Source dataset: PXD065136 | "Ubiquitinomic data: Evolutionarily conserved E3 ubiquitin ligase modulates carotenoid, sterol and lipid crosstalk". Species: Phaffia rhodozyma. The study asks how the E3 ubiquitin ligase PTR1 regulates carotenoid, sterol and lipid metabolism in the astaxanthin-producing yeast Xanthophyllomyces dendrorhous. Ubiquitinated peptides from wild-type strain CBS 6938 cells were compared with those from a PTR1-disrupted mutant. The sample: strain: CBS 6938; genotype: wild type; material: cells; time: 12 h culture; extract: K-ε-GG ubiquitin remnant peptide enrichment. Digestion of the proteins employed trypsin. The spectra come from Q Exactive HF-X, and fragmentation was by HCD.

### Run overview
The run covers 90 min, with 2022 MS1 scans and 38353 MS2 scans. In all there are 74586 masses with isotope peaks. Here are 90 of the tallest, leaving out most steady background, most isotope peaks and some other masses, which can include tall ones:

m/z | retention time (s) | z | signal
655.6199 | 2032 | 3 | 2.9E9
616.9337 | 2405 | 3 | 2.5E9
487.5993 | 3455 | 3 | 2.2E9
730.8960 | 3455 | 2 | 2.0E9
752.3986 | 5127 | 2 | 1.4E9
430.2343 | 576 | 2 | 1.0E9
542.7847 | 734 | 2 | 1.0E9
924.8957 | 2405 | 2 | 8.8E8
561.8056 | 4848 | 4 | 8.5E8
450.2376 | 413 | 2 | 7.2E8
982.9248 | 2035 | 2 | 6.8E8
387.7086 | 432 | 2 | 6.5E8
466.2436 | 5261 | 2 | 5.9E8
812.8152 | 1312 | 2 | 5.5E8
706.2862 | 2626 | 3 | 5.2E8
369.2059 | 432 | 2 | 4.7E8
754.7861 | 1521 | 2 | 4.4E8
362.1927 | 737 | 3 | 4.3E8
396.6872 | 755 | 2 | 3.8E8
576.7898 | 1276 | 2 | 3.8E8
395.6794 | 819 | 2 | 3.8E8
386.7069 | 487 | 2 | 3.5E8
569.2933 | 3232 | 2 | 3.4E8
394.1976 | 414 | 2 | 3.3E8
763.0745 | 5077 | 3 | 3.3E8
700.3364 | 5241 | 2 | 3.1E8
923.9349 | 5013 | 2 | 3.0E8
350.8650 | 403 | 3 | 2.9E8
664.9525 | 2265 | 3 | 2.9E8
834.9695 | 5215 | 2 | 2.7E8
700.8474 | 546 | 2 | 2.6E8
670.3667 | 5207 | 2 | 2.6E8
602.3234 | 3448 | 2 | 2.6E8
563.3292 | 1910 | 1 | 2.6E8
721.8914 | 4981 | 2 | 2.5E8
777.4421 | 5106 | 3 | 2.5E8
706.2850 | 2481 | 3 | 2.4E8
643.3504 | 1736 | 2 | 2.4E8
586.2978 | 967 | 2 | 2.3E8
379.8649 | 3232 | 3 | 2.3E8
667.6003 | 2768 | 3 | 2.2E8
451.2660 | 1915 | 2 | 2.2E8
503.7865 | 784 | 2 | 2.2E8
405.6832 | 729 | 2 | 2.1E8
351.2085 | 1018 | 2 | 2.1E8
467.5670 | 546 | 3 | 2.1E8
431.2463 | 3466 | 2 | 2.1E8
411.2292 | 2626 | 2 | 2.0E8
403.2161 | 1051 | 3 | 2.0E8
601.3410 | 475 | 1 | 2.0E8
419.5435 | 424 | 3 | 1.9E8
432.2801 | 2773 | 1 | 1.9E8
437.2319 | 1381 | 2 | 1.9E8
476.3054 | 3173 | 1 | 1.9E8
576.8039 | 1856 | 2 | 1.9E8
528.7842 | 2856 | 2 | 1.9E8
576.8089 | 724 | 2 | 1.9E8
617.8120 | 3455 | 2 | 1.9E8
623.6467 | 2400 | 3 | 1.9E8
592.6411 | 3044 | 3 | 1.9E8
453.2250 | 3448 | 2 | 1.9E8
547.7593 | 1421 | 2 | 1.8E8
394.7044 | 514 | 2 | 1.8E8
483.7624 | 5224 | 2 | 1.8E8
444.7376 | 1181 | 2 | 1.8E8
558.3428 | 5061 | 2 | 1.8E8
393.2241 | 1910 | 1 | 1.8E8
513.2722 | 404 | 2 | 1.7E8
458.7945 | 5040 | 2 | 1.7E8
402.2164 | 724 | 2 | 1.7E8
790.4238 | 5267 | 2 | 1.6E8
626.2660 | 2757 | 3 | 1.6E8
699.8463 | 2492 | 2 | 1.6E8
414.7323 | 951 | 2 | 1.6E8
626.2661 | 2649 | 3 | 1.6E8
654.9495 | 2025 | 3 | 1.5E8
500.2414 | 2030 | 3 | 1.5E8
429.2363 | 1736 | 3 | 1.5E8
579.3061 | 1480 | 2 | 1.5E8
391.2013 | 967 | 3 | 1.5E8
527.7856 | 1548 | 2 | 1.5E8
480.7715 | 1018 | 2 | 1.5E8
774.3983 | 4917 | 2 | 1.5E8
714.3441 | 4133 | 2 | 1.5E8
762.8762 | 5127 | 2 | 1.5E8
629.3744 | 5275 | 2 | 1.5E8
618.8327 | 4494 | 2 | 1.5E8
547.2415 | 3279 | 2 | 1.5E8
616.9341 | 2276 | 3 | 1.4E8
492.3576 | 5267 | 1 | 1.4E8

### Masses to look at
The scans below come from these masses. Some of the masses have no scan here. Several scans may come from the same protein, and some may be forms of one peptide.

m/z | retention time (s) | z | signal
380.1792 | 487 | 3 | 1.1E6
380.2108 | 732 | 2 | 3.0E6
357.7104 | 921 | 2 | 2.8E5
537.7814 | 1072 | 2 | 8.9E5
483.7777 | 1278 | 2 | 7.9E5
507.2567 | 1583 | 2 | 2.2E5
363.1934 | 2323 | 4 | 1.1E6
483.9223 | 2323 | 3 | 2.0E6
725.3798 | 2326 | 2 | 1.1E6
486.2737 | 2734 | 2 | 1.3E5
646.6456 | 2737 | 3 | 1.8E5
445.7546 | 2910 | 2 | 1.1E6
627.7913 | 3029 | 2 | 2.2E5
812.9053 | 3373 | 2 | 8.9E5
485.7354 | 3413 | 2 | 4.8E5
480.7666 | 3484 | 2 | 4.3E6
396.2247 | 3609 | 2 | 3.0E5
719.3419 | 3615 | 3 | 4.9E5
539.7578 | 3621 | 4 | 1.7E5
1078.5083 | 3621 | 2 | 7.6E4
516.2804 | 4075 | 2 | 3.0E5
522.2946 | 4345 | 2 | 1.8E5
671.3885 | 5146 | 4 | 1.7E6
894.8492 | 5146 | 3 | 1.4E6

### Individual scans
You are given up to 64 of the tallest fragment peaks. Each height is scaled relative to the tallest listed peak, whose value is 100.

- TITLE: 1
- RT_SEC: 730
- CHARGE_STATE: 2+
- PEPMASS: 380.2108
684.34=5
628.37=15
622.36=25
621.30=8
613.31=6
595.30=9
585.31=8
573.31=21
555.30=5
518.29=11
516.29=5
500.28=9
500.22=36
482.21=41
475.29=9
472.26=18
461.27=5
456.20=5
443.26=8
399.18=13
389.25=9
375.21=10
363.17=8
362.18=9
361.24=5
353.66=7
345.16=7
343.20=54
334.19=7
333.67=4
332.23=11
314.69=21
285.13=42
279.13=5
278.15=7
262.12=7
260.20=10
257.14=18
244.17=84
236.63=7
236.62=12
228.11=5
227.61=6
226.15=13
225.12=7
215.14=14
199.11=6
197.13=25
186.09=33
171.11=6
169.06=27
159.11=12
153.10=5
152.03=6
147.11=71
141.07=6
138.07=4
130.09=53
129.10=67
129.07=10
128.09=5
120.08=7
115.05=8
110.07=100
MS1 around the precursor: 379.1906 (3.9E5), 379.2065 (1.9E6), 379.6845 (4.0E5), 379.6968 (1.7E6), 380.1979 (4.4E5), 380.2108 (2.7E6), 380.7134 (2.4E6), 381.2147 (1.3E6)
Peptide candidates: none found

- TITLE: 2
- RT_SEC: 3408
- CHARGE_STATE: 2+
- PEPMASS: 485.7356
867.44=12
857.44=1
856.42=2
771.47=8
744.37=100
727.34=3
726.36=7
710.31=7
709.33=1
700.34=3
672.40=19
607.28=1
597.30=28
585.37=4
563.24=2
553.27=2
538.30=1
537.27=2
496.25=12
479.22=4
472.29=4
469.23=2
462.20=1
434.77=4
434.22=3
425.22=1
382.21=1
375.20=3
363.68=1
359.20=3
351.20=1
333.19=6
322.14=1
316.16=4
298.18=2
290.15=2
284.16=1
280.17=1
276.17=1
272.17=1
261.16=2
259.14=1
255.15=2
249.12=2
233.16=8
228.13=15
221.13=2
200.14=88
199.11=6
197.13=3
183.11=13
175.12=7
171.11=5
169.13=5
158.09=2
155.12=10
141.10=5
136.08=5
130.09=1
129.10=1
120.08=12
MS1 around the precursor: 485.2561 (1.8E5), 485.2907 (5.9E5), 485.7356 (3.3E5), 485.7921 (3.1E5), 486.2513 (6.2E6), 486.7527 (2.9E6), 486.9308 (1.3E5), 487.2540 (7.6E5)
Peptide candidates:
  FIFTGDDR (very likely)
Source protein: Probable guanine deaminase (A0A0F7SYG0, Phaffia rhodozyma)
Labelled peaks: 120.08 = Imm-F, 158.09 = y1-NH3, 175.12 = y1, 233.16 = a2, 261.16 = b2, 290.15 = y2, 462.20 = y4, 563.24 = y5, 710.31 = y6
Probably mixed in: TPVSLLSPR, 2+, precursor 485.29. Ions: 199.11 = b2, 272.17 = y2, 298.18 = b3, 359.20 = y3, 472.29 = y4, 585.37 = y5, 672.40 = y6, 771.47 = y7

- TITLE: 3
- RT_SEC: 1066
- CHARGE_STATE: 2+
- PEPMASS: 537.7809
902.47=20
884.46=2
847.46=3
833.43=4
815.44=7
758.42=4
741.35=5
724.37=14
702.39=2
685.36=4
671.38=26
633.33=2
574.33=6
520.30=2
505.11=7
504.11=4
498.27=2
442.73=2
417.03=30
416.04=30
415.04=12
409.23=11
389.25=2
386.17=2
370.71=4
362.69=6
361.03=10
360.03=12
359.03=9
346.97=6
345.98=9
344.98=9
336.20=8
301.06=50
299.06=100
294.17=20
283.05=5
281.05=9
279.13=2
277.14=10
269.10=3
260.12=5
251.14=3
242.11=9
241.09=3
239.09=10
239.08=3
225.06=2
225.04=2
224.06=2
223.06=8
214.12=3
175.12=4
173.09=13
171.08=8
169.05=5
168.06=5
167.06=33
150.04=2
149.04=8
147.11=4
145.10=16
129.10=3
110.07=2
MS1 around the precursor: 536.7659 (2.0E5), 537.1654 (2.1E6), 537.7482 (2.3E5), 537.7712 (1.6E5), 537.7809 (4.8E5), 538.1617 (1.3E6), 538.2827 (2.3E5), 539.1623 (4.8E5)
Peptide candidates:
  TASGSPSAQLR (near certain)
Source protein: Uncharacterized protein (A0A0F7SL19, Phaffia rhodozyma)
Labelled peaks: 145.10 = a2, 173.09 = b2, 175.12 = y1, 242.11 = b3-H2O, 260.12 = b3, 336.20 = y6²⁺, 370.71 = y7-H2O²⁺, 386.17 = b5-H2O, 442.73 = y9-H2O²⁺, 574.33 = y5, 671.38 = y6, 758.42 = y7, 815.44 = y8, 884.46 = y9-H2O, 902.47 = y9

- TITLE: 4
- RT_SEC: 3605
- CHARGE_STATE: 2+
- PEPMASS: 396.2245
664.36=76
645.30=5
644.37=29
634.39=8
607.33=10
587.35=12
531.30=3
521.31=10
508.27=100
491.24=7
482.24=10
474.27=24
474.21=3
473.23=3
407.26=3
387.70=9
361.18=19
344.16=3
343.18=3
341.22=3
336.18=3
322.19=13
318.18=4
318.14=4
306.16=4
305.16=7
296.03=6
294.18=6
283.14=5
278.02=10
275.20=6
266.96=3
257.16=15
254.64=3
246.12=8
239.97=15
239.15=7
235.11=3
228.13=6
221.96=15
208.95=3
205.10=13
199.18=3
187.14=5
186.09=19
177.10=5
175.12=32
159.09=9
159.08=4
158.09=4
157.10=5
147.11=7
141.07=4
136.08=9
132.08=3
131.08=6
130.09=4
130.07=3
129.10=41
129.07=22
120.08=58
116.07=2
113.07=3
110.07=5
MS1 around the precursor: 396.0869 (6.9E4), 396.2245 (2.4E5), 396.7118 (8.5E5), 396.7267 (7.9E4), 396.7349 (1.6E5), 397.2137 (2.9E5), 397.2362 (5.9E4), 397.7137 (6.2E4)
Peptide candidates:
  FGLLGER (near certain)
Source protein: Probable guanine deaminase (A0A0F7SYG0, Phaffia rhodozyma)
Labelled peaks: 120.08 = Imm-F, 158.09 = y1-NH3, 175.12 = y1, 177.10 = a2, 205.10 = b2, 294.18 = y5²⁺, 318.18 = b3, 341.22 = internal-GLLG, 343.18 = y3-H2O, 344.16 = y3-NH3, 361.18 = y3, 474.27 = y4, 587.35 = y5, 644.37 = y6
Probably mixed in: GAGVWFR, 2+, precursor 396.71. Ions: 129.07 = b2, 186.09 = b3, 322.19 = y2, 508.27 = y3, 607.33 = y4, 664.36 = y5

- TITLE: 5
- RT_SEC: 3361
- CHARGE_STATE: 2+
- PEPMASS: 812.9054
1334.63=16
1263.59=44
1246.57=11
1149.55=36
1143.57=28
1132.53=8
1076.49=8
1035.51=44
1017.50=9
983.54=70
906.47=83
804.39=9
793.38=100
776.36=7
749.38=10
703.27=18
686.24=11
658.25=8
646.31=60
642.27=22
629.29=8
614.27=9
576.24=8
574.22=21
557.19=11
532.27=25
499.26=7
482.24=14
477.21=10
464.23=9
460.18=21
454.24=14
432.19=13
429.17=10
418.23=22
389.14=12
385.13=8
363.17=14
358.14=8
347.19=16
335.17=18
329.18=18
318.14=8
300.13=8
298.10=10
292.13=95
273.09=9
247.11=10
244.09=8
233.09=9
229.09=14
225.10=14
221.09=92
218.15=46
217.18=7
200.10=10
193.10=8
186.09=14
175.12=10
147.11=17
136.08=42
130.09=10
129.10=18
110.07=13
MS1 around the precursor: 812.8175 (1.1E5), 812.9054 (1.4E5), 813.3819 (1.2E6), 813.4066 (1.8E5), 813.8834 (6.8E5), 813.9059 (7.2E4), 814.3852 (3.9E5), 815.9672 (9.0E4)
Peptide candidates:
  SGISHC(cam)PISNFHLR (toss-up)
Source protein: Probable guanine deaminase (A0A0F7SYG0, Phaffia rhodozyma), if the peptide is right
Labelled peaks: 110.07 = Imm-H, 175.12 = y1, 454.24 = a5, 464.23 = b5-H2O, 482.24 = b5, 614.27 = a6, 642.27 = b6, 804.39 = precursor-NH3²⁺, 983.54 = y8, 1143.57 = y9, 1263.59 = y10-NH3

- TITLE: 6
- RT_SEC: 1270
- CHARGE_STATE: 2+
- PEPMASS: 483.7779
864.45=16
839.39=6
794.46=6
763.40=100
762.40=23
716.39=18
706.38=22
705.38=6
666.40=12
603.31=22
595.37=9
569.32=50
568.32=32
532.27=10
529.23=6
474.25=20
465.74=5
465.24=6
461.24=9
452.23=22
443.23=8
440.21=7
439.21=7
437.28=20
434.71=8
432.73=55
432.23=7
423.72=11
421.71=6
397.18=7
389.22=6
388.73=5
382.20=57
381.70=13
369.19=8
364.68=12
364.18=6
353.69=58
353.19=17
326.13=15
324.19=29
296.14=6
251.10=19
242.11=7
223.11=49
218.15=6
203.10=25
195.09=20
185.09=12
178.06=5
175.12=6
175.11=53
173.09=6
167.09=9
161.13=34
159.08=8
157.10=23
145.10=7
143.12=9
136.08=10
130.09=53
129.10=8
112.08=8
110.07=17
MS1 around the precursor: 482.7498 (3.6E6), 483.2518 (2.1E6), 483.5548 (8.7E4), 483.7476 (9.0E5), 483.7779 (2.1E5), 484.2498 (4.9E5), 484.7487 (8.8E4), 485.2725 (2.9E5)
Peptide candidates:
  TAQAIGLHR (very likely)
Source protein: Zn(2)-C6 fungal-type DNA-binding domain (A0A0F7SEG0, Phaffia rhodozyma)
Labelled peaks: 110.07 = Imm-H, 145.10 = a2, 173.09 = b2, 175.12 = y1, 389.22 = y7-NH3²⁺, 595.37 = y5, 666.40 = y6, 794.46 = y7

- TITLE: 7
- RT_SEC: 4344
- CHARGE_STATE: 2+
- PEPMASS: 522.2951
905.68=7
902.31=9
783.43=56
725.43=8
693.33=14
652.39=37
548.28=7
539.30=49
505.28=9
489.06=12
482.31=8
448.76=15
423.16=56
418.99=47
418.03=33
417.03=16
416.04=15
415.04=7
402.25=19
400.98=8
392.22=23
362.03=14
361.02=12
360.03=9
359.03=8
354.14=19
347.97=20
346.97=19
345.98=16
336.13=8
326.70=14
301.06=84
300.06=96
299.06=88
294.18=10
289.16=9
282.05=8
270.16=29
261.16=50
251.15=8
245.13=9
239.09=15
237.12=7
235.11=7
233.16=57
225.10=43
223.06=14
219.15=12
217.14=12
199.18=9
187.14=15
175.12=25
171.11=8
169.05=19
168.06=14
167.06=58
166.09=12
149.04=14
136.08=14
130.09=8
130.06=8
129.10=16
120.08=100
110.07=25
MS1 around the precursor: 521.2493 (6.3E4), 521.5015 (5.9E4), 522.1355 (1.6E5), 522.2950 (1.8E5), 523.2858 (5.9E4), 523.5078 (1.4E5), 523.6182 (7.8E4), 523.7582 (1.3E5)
Peptide candidates:
  FLMLHLNR (near certain)
Source protein: Chimaerin and related Rho GTPase activating proteins (A0A0F7SIU2, Phaffia rhodozyma)
Labelled peaks: 110.07 = Imm-H, 120.08 = Imm-F, 175.12 = y1, 233.16 = a2, 261.16 = b2, 270.16 = y4²⁺, 289.16 = y2, 326.70 = y5²⁺, 392.22 = y6²⁺, 402.25 = y3, 448.76 = y7²⁺, 539.30 = y4, 652.39 = y5, 783.43 = y6

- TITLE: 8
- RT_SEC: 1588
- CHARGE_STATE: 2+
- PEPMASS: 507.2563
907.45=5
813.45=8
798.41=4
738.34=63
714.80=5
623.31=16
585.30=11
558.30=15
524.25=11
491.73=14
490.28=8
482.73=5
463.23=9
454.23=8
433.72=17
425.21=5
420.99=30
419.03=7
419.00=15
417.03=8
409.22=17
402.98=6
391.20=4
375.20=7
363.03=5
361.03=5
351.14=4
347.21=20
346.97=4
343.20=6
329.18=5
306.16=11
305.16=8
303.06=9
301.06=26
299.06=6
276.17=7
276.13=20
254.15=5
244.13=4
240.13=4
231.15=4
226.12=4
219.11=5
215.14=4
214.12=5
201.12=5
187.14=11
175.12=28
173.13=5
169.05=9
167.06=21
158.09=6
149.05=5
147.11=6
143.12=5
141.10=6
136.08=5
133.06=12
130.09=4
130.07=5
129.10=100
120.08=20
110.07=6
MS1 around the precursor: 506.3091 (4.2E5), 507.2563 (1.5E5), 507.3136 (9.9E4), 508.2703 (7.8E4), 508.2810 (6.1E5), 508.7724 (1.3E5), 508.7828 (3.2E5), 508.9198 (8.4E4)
Peptide candidates:
  FKDVDYAR (near certain)
Source protein: Probable guanine deaminase (A0A0F7SYG0, Phaffia rhodozyma)
Labelled peaks: 120.08 = Imm-F, 136.08 = Imm-Y, 158.09 = y1-NH3, 175.12 = y1, 276.17 = b2, 343.20 = internal-KDV, 391.20 = b3, 409.22 = y3, 425.21 = y7-NH3²⁺, 433.72 = y7²⁺, 524.25 = y4, 623.31 = y5, 738.34 = y6

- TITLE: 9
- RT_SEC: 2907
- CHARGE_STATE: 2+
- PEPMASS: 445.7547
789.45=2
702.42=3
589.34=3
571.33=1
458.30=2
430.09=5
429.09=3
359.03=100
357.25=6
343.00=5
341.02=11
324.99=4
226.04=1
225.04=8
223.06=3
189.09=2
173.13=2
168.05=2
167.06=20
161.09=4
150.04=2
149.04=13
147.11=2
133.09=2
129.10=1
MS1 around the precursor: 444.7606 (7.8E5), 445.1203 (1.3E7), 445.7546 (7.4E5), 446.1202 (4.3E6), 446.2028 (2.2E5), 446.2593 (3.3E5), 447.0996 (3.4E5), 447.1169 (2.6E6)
Peptide candidates:
  TSIMTPLK (very likely)
Source protein: FOG: WD40 repeat (A0A0F7STE2, Phaffia rhodozyma)
Labelled peaks: 129.10 = y1-H2O, 147.11 = y1, 161.09 = a2, 189.09 = b2, 357.25 = y3, 458.30 = y4, 571.33 = y5-H2O, 589.34 = y5, 702.42 = y6, 789.45 = y7

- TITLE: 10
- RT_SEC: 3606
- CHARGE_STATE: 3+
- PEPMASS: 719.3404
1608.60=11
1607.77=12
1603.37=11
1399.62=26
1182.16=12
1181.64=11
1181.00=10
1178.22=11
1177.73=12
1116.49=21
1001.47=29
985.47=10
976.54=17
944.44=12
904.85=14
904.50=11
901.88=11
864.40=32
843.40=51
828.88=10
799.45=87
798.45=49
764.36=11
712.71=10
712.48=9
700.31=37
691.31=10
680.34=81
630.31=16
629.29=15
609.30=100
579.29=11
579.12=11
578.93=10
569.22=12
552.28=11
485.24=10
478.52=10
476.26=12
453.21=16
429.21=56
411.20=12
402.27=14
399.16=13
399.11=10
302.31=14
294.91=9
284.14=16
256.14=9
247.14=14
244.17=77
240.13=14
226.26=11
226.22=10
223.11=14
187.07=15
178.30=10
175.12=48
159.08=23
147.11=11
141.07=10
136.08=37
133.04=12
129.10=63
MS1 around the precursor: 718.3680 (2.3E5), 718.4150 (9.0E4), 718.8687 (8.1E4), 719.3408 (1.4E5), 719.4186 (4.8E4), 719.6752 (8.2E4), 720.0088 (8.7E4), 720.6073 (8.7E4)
Peptide candidates:
  DAK(gg)AEKPWDGTYAGVYDR (near certain)
Source protein: Probable guanine deaminase (A0A0F7SYG0, Phaffia rhodozyma)
Labelled peaks: 136.08 = Imm-Y, 159.08 = a2, 175.12 = y1, 187.07 = b2, 256.14 = internal-PW-CO, 284.14 = internal-PW, 399.16 = internal-PWD, 411.20 = b3-H2O, 429.21 = b3, 453.21 = y3, 552.28 = y4, 609.30 = y5, 629.29 = b5, 680.34 = y6, 691.31 = y12-H2O²⁺, 700.31 = y12²⁺, 764.36 = y13²⁺, 828.88 = y14²⁺, 843.40 = y7, 864.40 = y15²⁺, 944.44 = y8, 985.47 = y16²⁺, 1001.47 = y9, 1116.49 = y10, 1399.62 = y12

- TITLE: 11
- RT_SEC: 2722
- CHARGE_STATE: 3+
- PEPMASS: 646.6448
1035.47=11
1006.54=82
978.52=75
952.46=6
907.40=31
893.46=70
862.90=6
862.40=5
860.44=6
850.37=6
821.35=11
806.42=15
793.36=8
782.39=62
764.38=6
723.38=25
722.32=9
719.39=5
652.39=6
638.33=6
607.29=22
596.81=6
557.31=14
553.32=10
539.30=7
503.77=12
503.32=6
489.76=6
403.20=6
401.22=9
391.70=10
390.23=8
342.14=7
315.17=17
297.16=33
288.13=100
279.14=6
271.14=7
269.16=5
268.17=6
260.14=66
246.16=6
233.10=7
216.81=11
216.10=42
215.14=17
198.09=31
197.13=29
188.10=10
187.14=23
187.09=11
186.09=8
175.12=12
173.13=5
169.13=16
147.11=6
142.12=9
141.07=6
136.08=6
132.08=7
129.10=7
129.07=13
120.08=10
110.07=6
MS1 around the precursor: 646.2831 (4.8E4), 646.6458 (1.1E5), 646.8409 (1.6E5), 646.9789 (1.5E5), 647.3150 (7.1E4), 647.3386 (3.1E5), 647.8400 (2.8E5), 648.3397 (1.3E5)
Peptide candidates:
  LTAGFGNK(gg)QGGADGFNNR (near certain)
Source protein: Uncharacterized protein (A0A0F7SL19, Phaffia rhodozyma)
Labelled peaks: 120.08 = Imm-F, 175.12 = y1, 187.14 = a2, 197.13 = b2-H2O, 215.14 = b2, 268.17 = b3-H2O, 403.20 = y3, 607.29 = y5, 722.32 = y6, 793.36 = y7, 850.37 = y8, 862.40 = y16²⁺, 862.90 = y16²⁺ 13C, 907.40 = y9, 1035.47 = y10

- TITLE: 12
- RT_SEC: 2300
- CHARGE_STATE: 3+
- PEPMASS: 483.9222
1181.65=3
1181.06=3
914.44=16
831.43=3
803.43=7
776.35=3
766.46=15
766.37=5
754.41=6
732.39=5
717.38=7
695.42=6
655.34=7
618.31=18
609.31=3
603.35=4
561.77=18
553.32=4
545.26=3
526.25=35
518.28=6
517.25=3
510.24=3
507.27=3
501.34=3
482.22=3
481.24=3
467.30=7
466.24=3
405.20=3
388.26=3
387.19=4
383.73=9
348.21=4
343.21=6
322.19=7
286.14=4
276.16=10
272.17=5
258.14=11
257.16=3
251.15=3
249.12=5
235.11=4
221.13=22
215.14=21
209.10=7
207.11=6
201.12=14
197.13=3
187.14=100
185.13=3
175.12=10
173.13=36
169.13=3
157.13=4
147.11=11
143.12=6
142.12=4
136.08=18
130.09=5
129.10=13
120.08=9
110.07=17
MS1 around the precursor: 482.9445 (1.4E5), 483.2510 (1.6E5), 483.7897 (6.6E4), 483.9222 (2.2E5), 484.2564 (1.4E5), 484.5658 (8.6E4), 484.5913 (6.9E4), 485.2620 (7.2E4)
Peptide candidates:
  TILAHC(cam)VHLEEK (near certain)
Source protein: Probable guanine deaminase (A0A0F7SYG0, Phaffia rhodozyma)
Labelled peaks: 110.07 = Imm-H, 129.10 = y1-H2O, 130.09 = y1-NH3, 147.11 = y1, 157.13 = internal-LA-CO, 185.13 = internal-LA, 187.14 = a2, 197.13 = b2-H2O, 209.10 = internal-AH, 215.14 = b2, 251.15 = internal-HL, 258.14 = y2-H2O, 276.16 = y2, 322.19 = internal-LAH, 387.19 = y3-H2O, 405.20 = y3, 482.22 = internal-LAHC(cam), 517.25 = y8-H2O²⁺, 518.28 = y4, 526.25 = y8²⁺, 561.77 = y9²⁺, 609.31 = y10-H2O²⁺, 618.31 = y10²⁺, 655.34 = y5, 754.41 = y6, 914.44 = y7

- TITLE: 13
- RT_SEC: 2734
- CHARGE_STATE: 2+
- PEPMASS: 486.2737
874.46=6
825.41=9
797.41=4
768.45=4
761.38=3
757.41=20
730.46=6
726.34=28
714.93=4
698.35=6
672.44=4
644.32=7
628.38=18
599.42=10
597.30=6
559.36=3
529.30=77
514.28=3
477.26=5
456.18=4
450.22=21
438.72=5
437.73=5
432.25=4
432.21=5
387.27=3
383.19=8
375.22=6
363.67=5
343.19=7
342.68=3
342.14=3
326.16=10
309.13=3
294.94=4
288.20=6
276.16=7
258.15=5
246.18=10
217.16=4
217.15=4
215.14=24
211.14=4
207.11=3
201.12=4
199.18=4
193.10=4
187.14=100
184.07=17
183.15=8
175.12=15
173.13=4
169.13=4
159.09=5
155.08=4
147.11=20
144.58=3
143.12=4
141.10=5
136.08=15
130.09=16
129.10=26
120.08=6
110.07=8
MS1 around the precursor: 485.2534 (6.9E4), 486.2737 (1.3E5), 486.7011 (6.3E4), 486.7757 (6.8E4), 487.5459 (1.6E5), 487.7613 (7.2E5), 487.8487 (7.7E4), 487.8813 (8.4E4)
Peptide candidates:
  TLLDPGVEK (near certain)
Source protein: Zn(2)-C6 fungal-type DNA-binding domain (A0A0F7SEG0, Phaffia rhodozyma)
Labelled peaks: 129.10 = y1-H2O, 130.09 = y1-NH3, 147.11 = y1, 155.08 = internal-PG, 187.14 = a2, 215.14 = b2, 258.15 = y2-H2O, 276.16 = y2, 375.22 = y3, 383.19 = internal-LDPG, 432.25 = y4, 529.30 = y5, 644.32 = y6, 757.41 = y7

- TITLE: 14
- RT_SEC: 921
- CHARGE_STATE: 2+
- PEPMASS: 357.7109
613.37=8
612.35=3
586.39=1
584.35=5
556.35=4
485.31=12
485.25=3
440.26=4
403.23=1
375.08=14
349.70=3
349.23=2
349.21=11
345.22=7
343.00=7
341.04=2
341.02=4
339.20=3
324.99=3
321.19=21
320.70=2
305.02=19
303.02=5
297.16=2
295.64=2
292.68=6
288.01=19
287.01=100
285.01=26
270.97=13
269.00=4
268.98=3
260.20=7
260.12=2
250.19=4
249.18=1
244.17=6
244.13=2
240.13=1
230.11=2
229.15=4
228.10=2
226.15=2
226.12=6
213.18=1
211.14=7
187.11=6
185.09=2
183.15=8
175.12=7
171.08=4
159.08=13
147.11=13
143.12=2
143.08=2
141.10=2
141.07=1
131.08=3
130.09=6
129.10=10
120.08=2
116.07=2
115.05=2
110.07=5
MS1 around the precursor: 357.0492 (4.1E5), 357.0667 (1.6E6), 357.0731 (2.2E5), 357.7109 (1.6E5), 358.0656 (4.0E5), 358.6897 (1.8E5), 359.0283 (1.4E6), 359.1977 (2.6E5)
Peptide candidates:
  TGAPQLK (near certain)
Source protein: Chimaerin and related Rho GTPase activating proteins (A0A0F7SIU2, Phaffia rhodozyma)
Labelled peaks: 129.10 = y1-H2O, 130.09 = y1-NH3, 131.08 = a2, 141.07 = b2-H2O, 147.11 = y1, 159.08 = b2, 230.11 = b3, 260.20 = y2, 485.31 = y4, 556.35 = y5, 613.37 = y6

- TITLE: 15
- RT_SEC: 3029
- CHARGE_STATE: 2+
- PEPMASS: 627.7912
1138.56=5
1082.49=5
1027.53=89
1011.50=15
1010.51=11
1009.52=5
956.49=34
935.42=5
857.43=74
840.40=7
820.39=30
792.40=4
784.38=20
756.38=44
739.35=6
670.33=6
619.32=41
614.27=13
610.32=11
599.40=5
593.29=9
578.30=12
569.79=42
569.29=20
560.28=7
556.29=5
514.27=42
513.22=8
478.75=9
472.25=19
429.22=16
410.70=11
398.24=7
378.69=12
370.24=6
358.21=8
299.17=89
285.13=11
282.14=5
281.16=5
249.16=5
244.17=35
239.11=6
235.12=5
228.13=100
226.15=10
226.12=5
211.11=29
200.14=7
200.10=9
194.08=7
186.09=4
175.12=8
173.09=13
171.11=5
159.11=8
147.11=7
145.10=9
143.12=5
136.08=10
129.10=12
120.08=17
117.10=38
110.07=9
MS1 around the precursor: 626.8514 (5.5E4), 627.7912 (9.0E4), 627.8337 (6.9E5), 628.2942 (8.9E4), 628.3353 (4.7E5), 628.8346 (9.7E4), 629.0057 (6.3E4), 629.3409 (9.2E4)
Peptide candidates:
  TAFDPYAQADR (likely)
Source protein: Uncharacterized protein (A0A0F7SL19, Phaffia rhodozyma), if the peptide is right
Labelled peaks: 120.08 = Imm-F, 136.08 = Imm-Y, 145.10 = a2, 173.09 = b2, 175.12 = y1, 410.70 = y7²⁺, 560.28 = y5, 820.39 = y7, 935.42 = y8, 1082.49 = y9

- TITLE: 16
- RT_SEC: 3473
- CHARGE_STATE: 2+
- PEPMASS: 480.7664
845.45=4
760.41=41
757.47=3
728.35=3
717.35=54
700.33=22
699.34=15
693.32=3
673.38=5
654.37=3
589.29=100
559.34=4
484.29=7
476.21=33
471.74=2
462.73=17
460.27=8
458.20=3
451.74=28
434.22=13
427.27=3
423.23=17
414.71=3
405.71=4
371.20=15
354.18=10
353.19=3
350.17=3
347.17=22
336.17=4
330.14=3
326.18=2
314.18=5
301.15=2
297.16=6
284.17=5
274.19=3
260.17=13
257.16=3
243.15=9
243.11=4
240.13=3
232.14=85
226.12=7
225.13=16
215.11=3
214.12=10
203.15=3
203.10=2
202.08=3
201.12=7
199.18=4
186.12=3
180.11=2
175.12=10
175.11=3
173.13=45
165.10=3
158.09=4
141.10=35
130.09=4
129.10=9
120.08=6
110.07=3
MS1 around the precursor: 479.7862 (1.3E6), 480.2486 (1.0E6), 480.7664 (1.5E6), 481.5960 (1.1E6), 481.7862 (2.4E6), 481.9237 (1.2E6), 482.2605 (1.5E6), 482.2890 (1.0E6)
Peptide candidates:
  SISNVWVR (near certain)
Source protein: Probable guanine deaminase (A0A0F7SYG0, Phaffia rhodozyma)
Labelled peaks: 158.09 = y1-NH3, 173.13 = a2, 175.12 = y1, 201.12 = b2, 257.16 = y2-NH3, 274.19 = y2, 460.27 = y3, 559.34 = y4, 673.38 = y5, 760.41 = y6

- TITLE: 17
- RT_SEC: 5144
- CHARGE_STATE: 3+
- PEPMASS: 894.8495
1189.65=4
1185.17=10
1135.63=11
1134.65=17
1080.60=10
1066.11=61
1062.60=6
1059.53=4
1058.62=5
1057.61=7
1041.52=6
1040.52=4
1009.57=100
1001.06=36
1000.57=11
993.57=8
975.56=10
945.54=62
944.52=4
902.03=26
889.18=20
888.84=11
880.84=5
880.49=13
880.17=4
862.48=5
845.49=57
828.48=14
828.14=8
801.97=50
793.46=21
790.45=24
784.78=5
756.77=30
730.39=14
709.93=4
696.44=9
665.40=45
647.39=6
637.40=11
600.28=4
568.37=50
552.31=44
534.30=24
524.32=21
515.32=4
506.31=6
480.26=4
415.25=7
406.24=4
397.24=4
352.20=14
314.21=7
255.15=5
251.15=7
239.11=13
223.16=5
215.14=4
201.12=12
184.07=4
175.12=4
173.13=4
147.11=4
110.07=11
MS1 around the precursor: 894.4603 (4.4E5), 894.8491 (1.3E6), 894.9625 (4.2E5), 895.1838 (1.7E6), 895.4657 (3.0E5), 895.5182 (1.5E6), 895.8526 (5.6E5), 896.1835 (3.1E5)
Peptide candidates:
  SLITHIQSLSPSPADALVRPIITPR (near certain)
Source protein: Probable guanine deaminase (A0A0F7SYG0, Phaffia rhodozyma)
Labelled peaks: 110.07 = Imm-H, 173.13 = a2, 175.12 = y1, 201.12 = b2, 215.14 = internal-IT, 223.16 = internal-HI-CO, 239.11 = internal-TH, 251.15 = internal-HI, 255.15 = y2-NH3, 314.21 = b3, 352.20 = internal-ITH, 397.24 = b4-H2O, 415.25 = b4, 480.26 = internal-THIQ, 524.32 = a5, 534.30 = b5-H2O, 552.31 = b5, 568.37 = y10²⁺, 637.40 = a6, 647.39 = b6-H2O, 665.40 = b6, 696.44 = y6, 709.93 = y13²⁺, 790.45 = y22³⁺, 793.46 = b7, 801.97 = y15²⁺, 828.14 = y23³⁺, 828.48 = y23³⁺ 13C, 845.49 = y16²⁺, 862.48 = b8-H2O, 880.49 = b8, 888.84 = precursor-H2O³⁺, 889.18 = precursor-NH3³⁺, 902.03 = y17²⁺, 945.54 = y18²⁺, 975.56 = b9-H2O, 993.57 = b9, 1000.57 = y19-H2O²⁺, 1001.06 = y19-NH3²⁺, 1009.57 = y19²⁺, 1057.61 = y20-NH3²⁺, 1062.60 = b10-H2O, 1066.11 = y20²⁺, 1080.60 = b10, 1134.65 = y21²⁺, 1185.17 = y22²⁺

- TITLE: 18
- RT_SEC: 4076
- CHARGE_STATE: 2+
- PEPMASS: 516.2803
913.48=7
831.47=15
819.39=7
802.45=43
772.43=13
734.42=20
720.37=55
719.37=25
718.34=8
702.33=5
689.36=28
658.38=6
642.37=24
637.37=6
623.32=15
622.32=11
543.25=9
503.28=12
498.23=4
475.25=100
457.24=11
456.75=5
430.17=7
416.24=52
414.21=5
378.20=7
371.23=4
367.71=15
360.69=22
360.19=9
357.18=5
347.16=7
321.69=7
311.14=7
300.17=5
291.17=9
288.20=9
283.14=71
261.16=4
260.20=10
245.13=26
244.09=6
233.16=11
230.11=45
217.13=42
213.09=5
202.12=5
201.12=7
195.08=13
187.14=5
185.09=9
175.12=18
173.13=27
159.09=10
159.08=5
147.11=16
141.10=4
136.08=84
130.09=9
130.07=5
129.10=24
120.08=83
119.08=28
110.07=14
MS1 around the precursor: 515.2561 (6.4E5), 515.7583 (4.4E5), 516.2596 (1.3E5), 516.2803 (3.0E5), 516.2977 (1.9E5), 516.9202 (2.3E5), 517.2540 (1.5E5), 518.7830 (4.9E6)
Peptide candidates:
  TQIWNELK (near certain)
Source protein: Peroxisomal assembly protein PEX3 (A0A0F7SUN6, Phaffia rhodozyma)
Labelled peaks: 129.10 = y1-H2O, 130.09 = y1-NH3, 147.11 = y1, 159.09 = Imm-W, 202.12 = a2, 213.09 = b2-NH3, 230.11 = b2, 260.20 = y2, 371.23 = y3-H2O, 456.75 = y7-H2O²⁺, 457.24 = y7-NH3²⁺, 503.28 = y4, 689.36 = y5, 802.45 = y6, 913.48 = y7-NH3
Probably mixed in: FYPFPSSGK, 2+, precursor 515.26. Ions: 291.17 = y3, 311.14 = b2, 378.20 = y4, 475.25 = y5, 622.32 = y6, 719.37 = y7

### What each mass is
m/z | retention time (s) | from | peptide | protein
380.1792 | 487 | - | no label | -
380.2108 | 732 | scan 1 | no label | -
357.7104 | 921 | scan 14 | TGAPQLK | Chimaerin and related Rho GTPase activating proteins (A0A0F7SIU2)
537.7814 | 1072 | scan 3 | TASGSPSAQLR | Uncharacterized protein (A0A0F7SL19)
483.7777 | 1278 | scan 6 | TAQAIGLHR | Zn(2)-C6 fungal-type DNA-binding domain (A0A0F7SEG0)
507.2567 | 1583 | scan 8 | FKDVDYAR | Probable guanine deaminase (A0A0F7SYG0)
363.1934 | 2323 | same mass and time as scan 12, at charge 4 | TILAHC(cam)VHLEEK | Probable guanine deaminase (A0A0F7SYG0)
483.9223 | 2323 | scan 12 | TILAHC(cam)VHLEEK | Probable guanine deaminase (A0A0F7SYG0)
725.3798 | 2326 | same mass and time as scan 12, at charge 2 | TILAHC(cam)VHLEEK | Probable guanine deaminase (A0A0F7SYG0)
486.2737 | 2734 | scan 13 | TLLDPGVEK | Zn(2)-C6 fungal-type DNA-binding domain (A0A0F7SEG0)
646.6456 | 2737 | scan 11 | LTAGFGNK(gg)QGGADGFNNR | Uncharacterized protein (A0A0F7SL19)
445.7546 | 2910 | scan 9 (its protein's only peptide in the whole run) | TSIMTPLK | FOG: WD40 repeat (A0A0F7STE2) (rests on one peptide)
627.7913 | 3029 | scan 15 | TAFDPYAQADR (uncertain) | Uncharacterized protein (A0A0F7SL19), if the peptide is right
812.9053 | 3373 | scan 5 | SGISHC(cam)PISNFHLR (uncertain) | Probable guanine deaminase (A0A0F7SYG0), if the peptide is right
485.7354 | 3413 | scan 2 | FIFTGDDR | Probable guanine deaminase (A0A0F7SYG0)
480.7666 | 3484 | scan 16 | SISNVWVR | Probable guanine deaminase (A0A0F7SYG0)
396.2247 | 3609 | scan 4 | FGLLGER | Probable guanine deaminase (A0A0F7SYG0)
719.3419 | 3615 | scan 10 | DAK(gg)AEKPWDGTYAGVYDR | Probable guanine deaminase (A0A0F7SYG0)
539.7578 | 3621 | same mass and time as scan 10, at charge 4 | DAK(gg)AEKPWDGTYAGVYDR | Probable guanine deaminase (A0A0F7SYG0)
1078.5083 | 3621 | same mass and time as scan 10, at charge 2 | DAK(gg)AEKPWDGTYAGVYDR | Probable guanine deaminase (A0A0F7SYG0)
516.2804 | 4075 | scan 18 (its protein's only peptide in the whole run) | TQIWNELK | Peroxisomal assembly protein PEX3 (A0A0F7SUN6) (rests on one peptide)
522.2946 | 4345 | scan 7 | FLMLHLNR | Chimaerin and related Rho GTPase activating proteins (A0A0F7SIU2)
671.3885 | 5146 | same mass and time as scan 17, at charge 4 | SLITHIQSLSPSPADALVRPIITPR | Probable guanine deaminase (A0A0F7SYG0)
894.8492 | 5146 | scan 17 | SLITHIQSLSPSPADALVRPIITPR | Probable guanine deaminase (A0A0F7SYG0)

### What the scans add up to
- Scans 2, 4, 8, 10, 12, 16 and 17: 7 peptides of Probable guanine deaminase (A0A0F7SYG0, Phaffia rhodozyma). These scans cover residues 108-115, 187-211, 265-301 and 457-472 of its 481 residues. Scan 5 may belong here too.
- Scans 3 and 11: 2 peptides of Uncharacterized protein (A0A0F7SL19, Phaffia rhodozyma). These scans cover residues 33-43 and 150-167 of its 573 residues. Scan 15 may belong here too.
- Scans 6 and 13: 2 peptides of Zn(2)-C6 fungal-type DNA-binding domain (A0A0F7SEG0, Phaffia rhodozyma). These scans cover residues 384-392 and 704-712 of its 918 residues.
- Scans 7 and 14: 2 peptides of Chimaerin and related Rho GTPase activating proteins (A0A0F7SIU2, Phaffia rhodozyma). These scans cover residues 1264-1270 and 1491-1498 of its 1558 residues.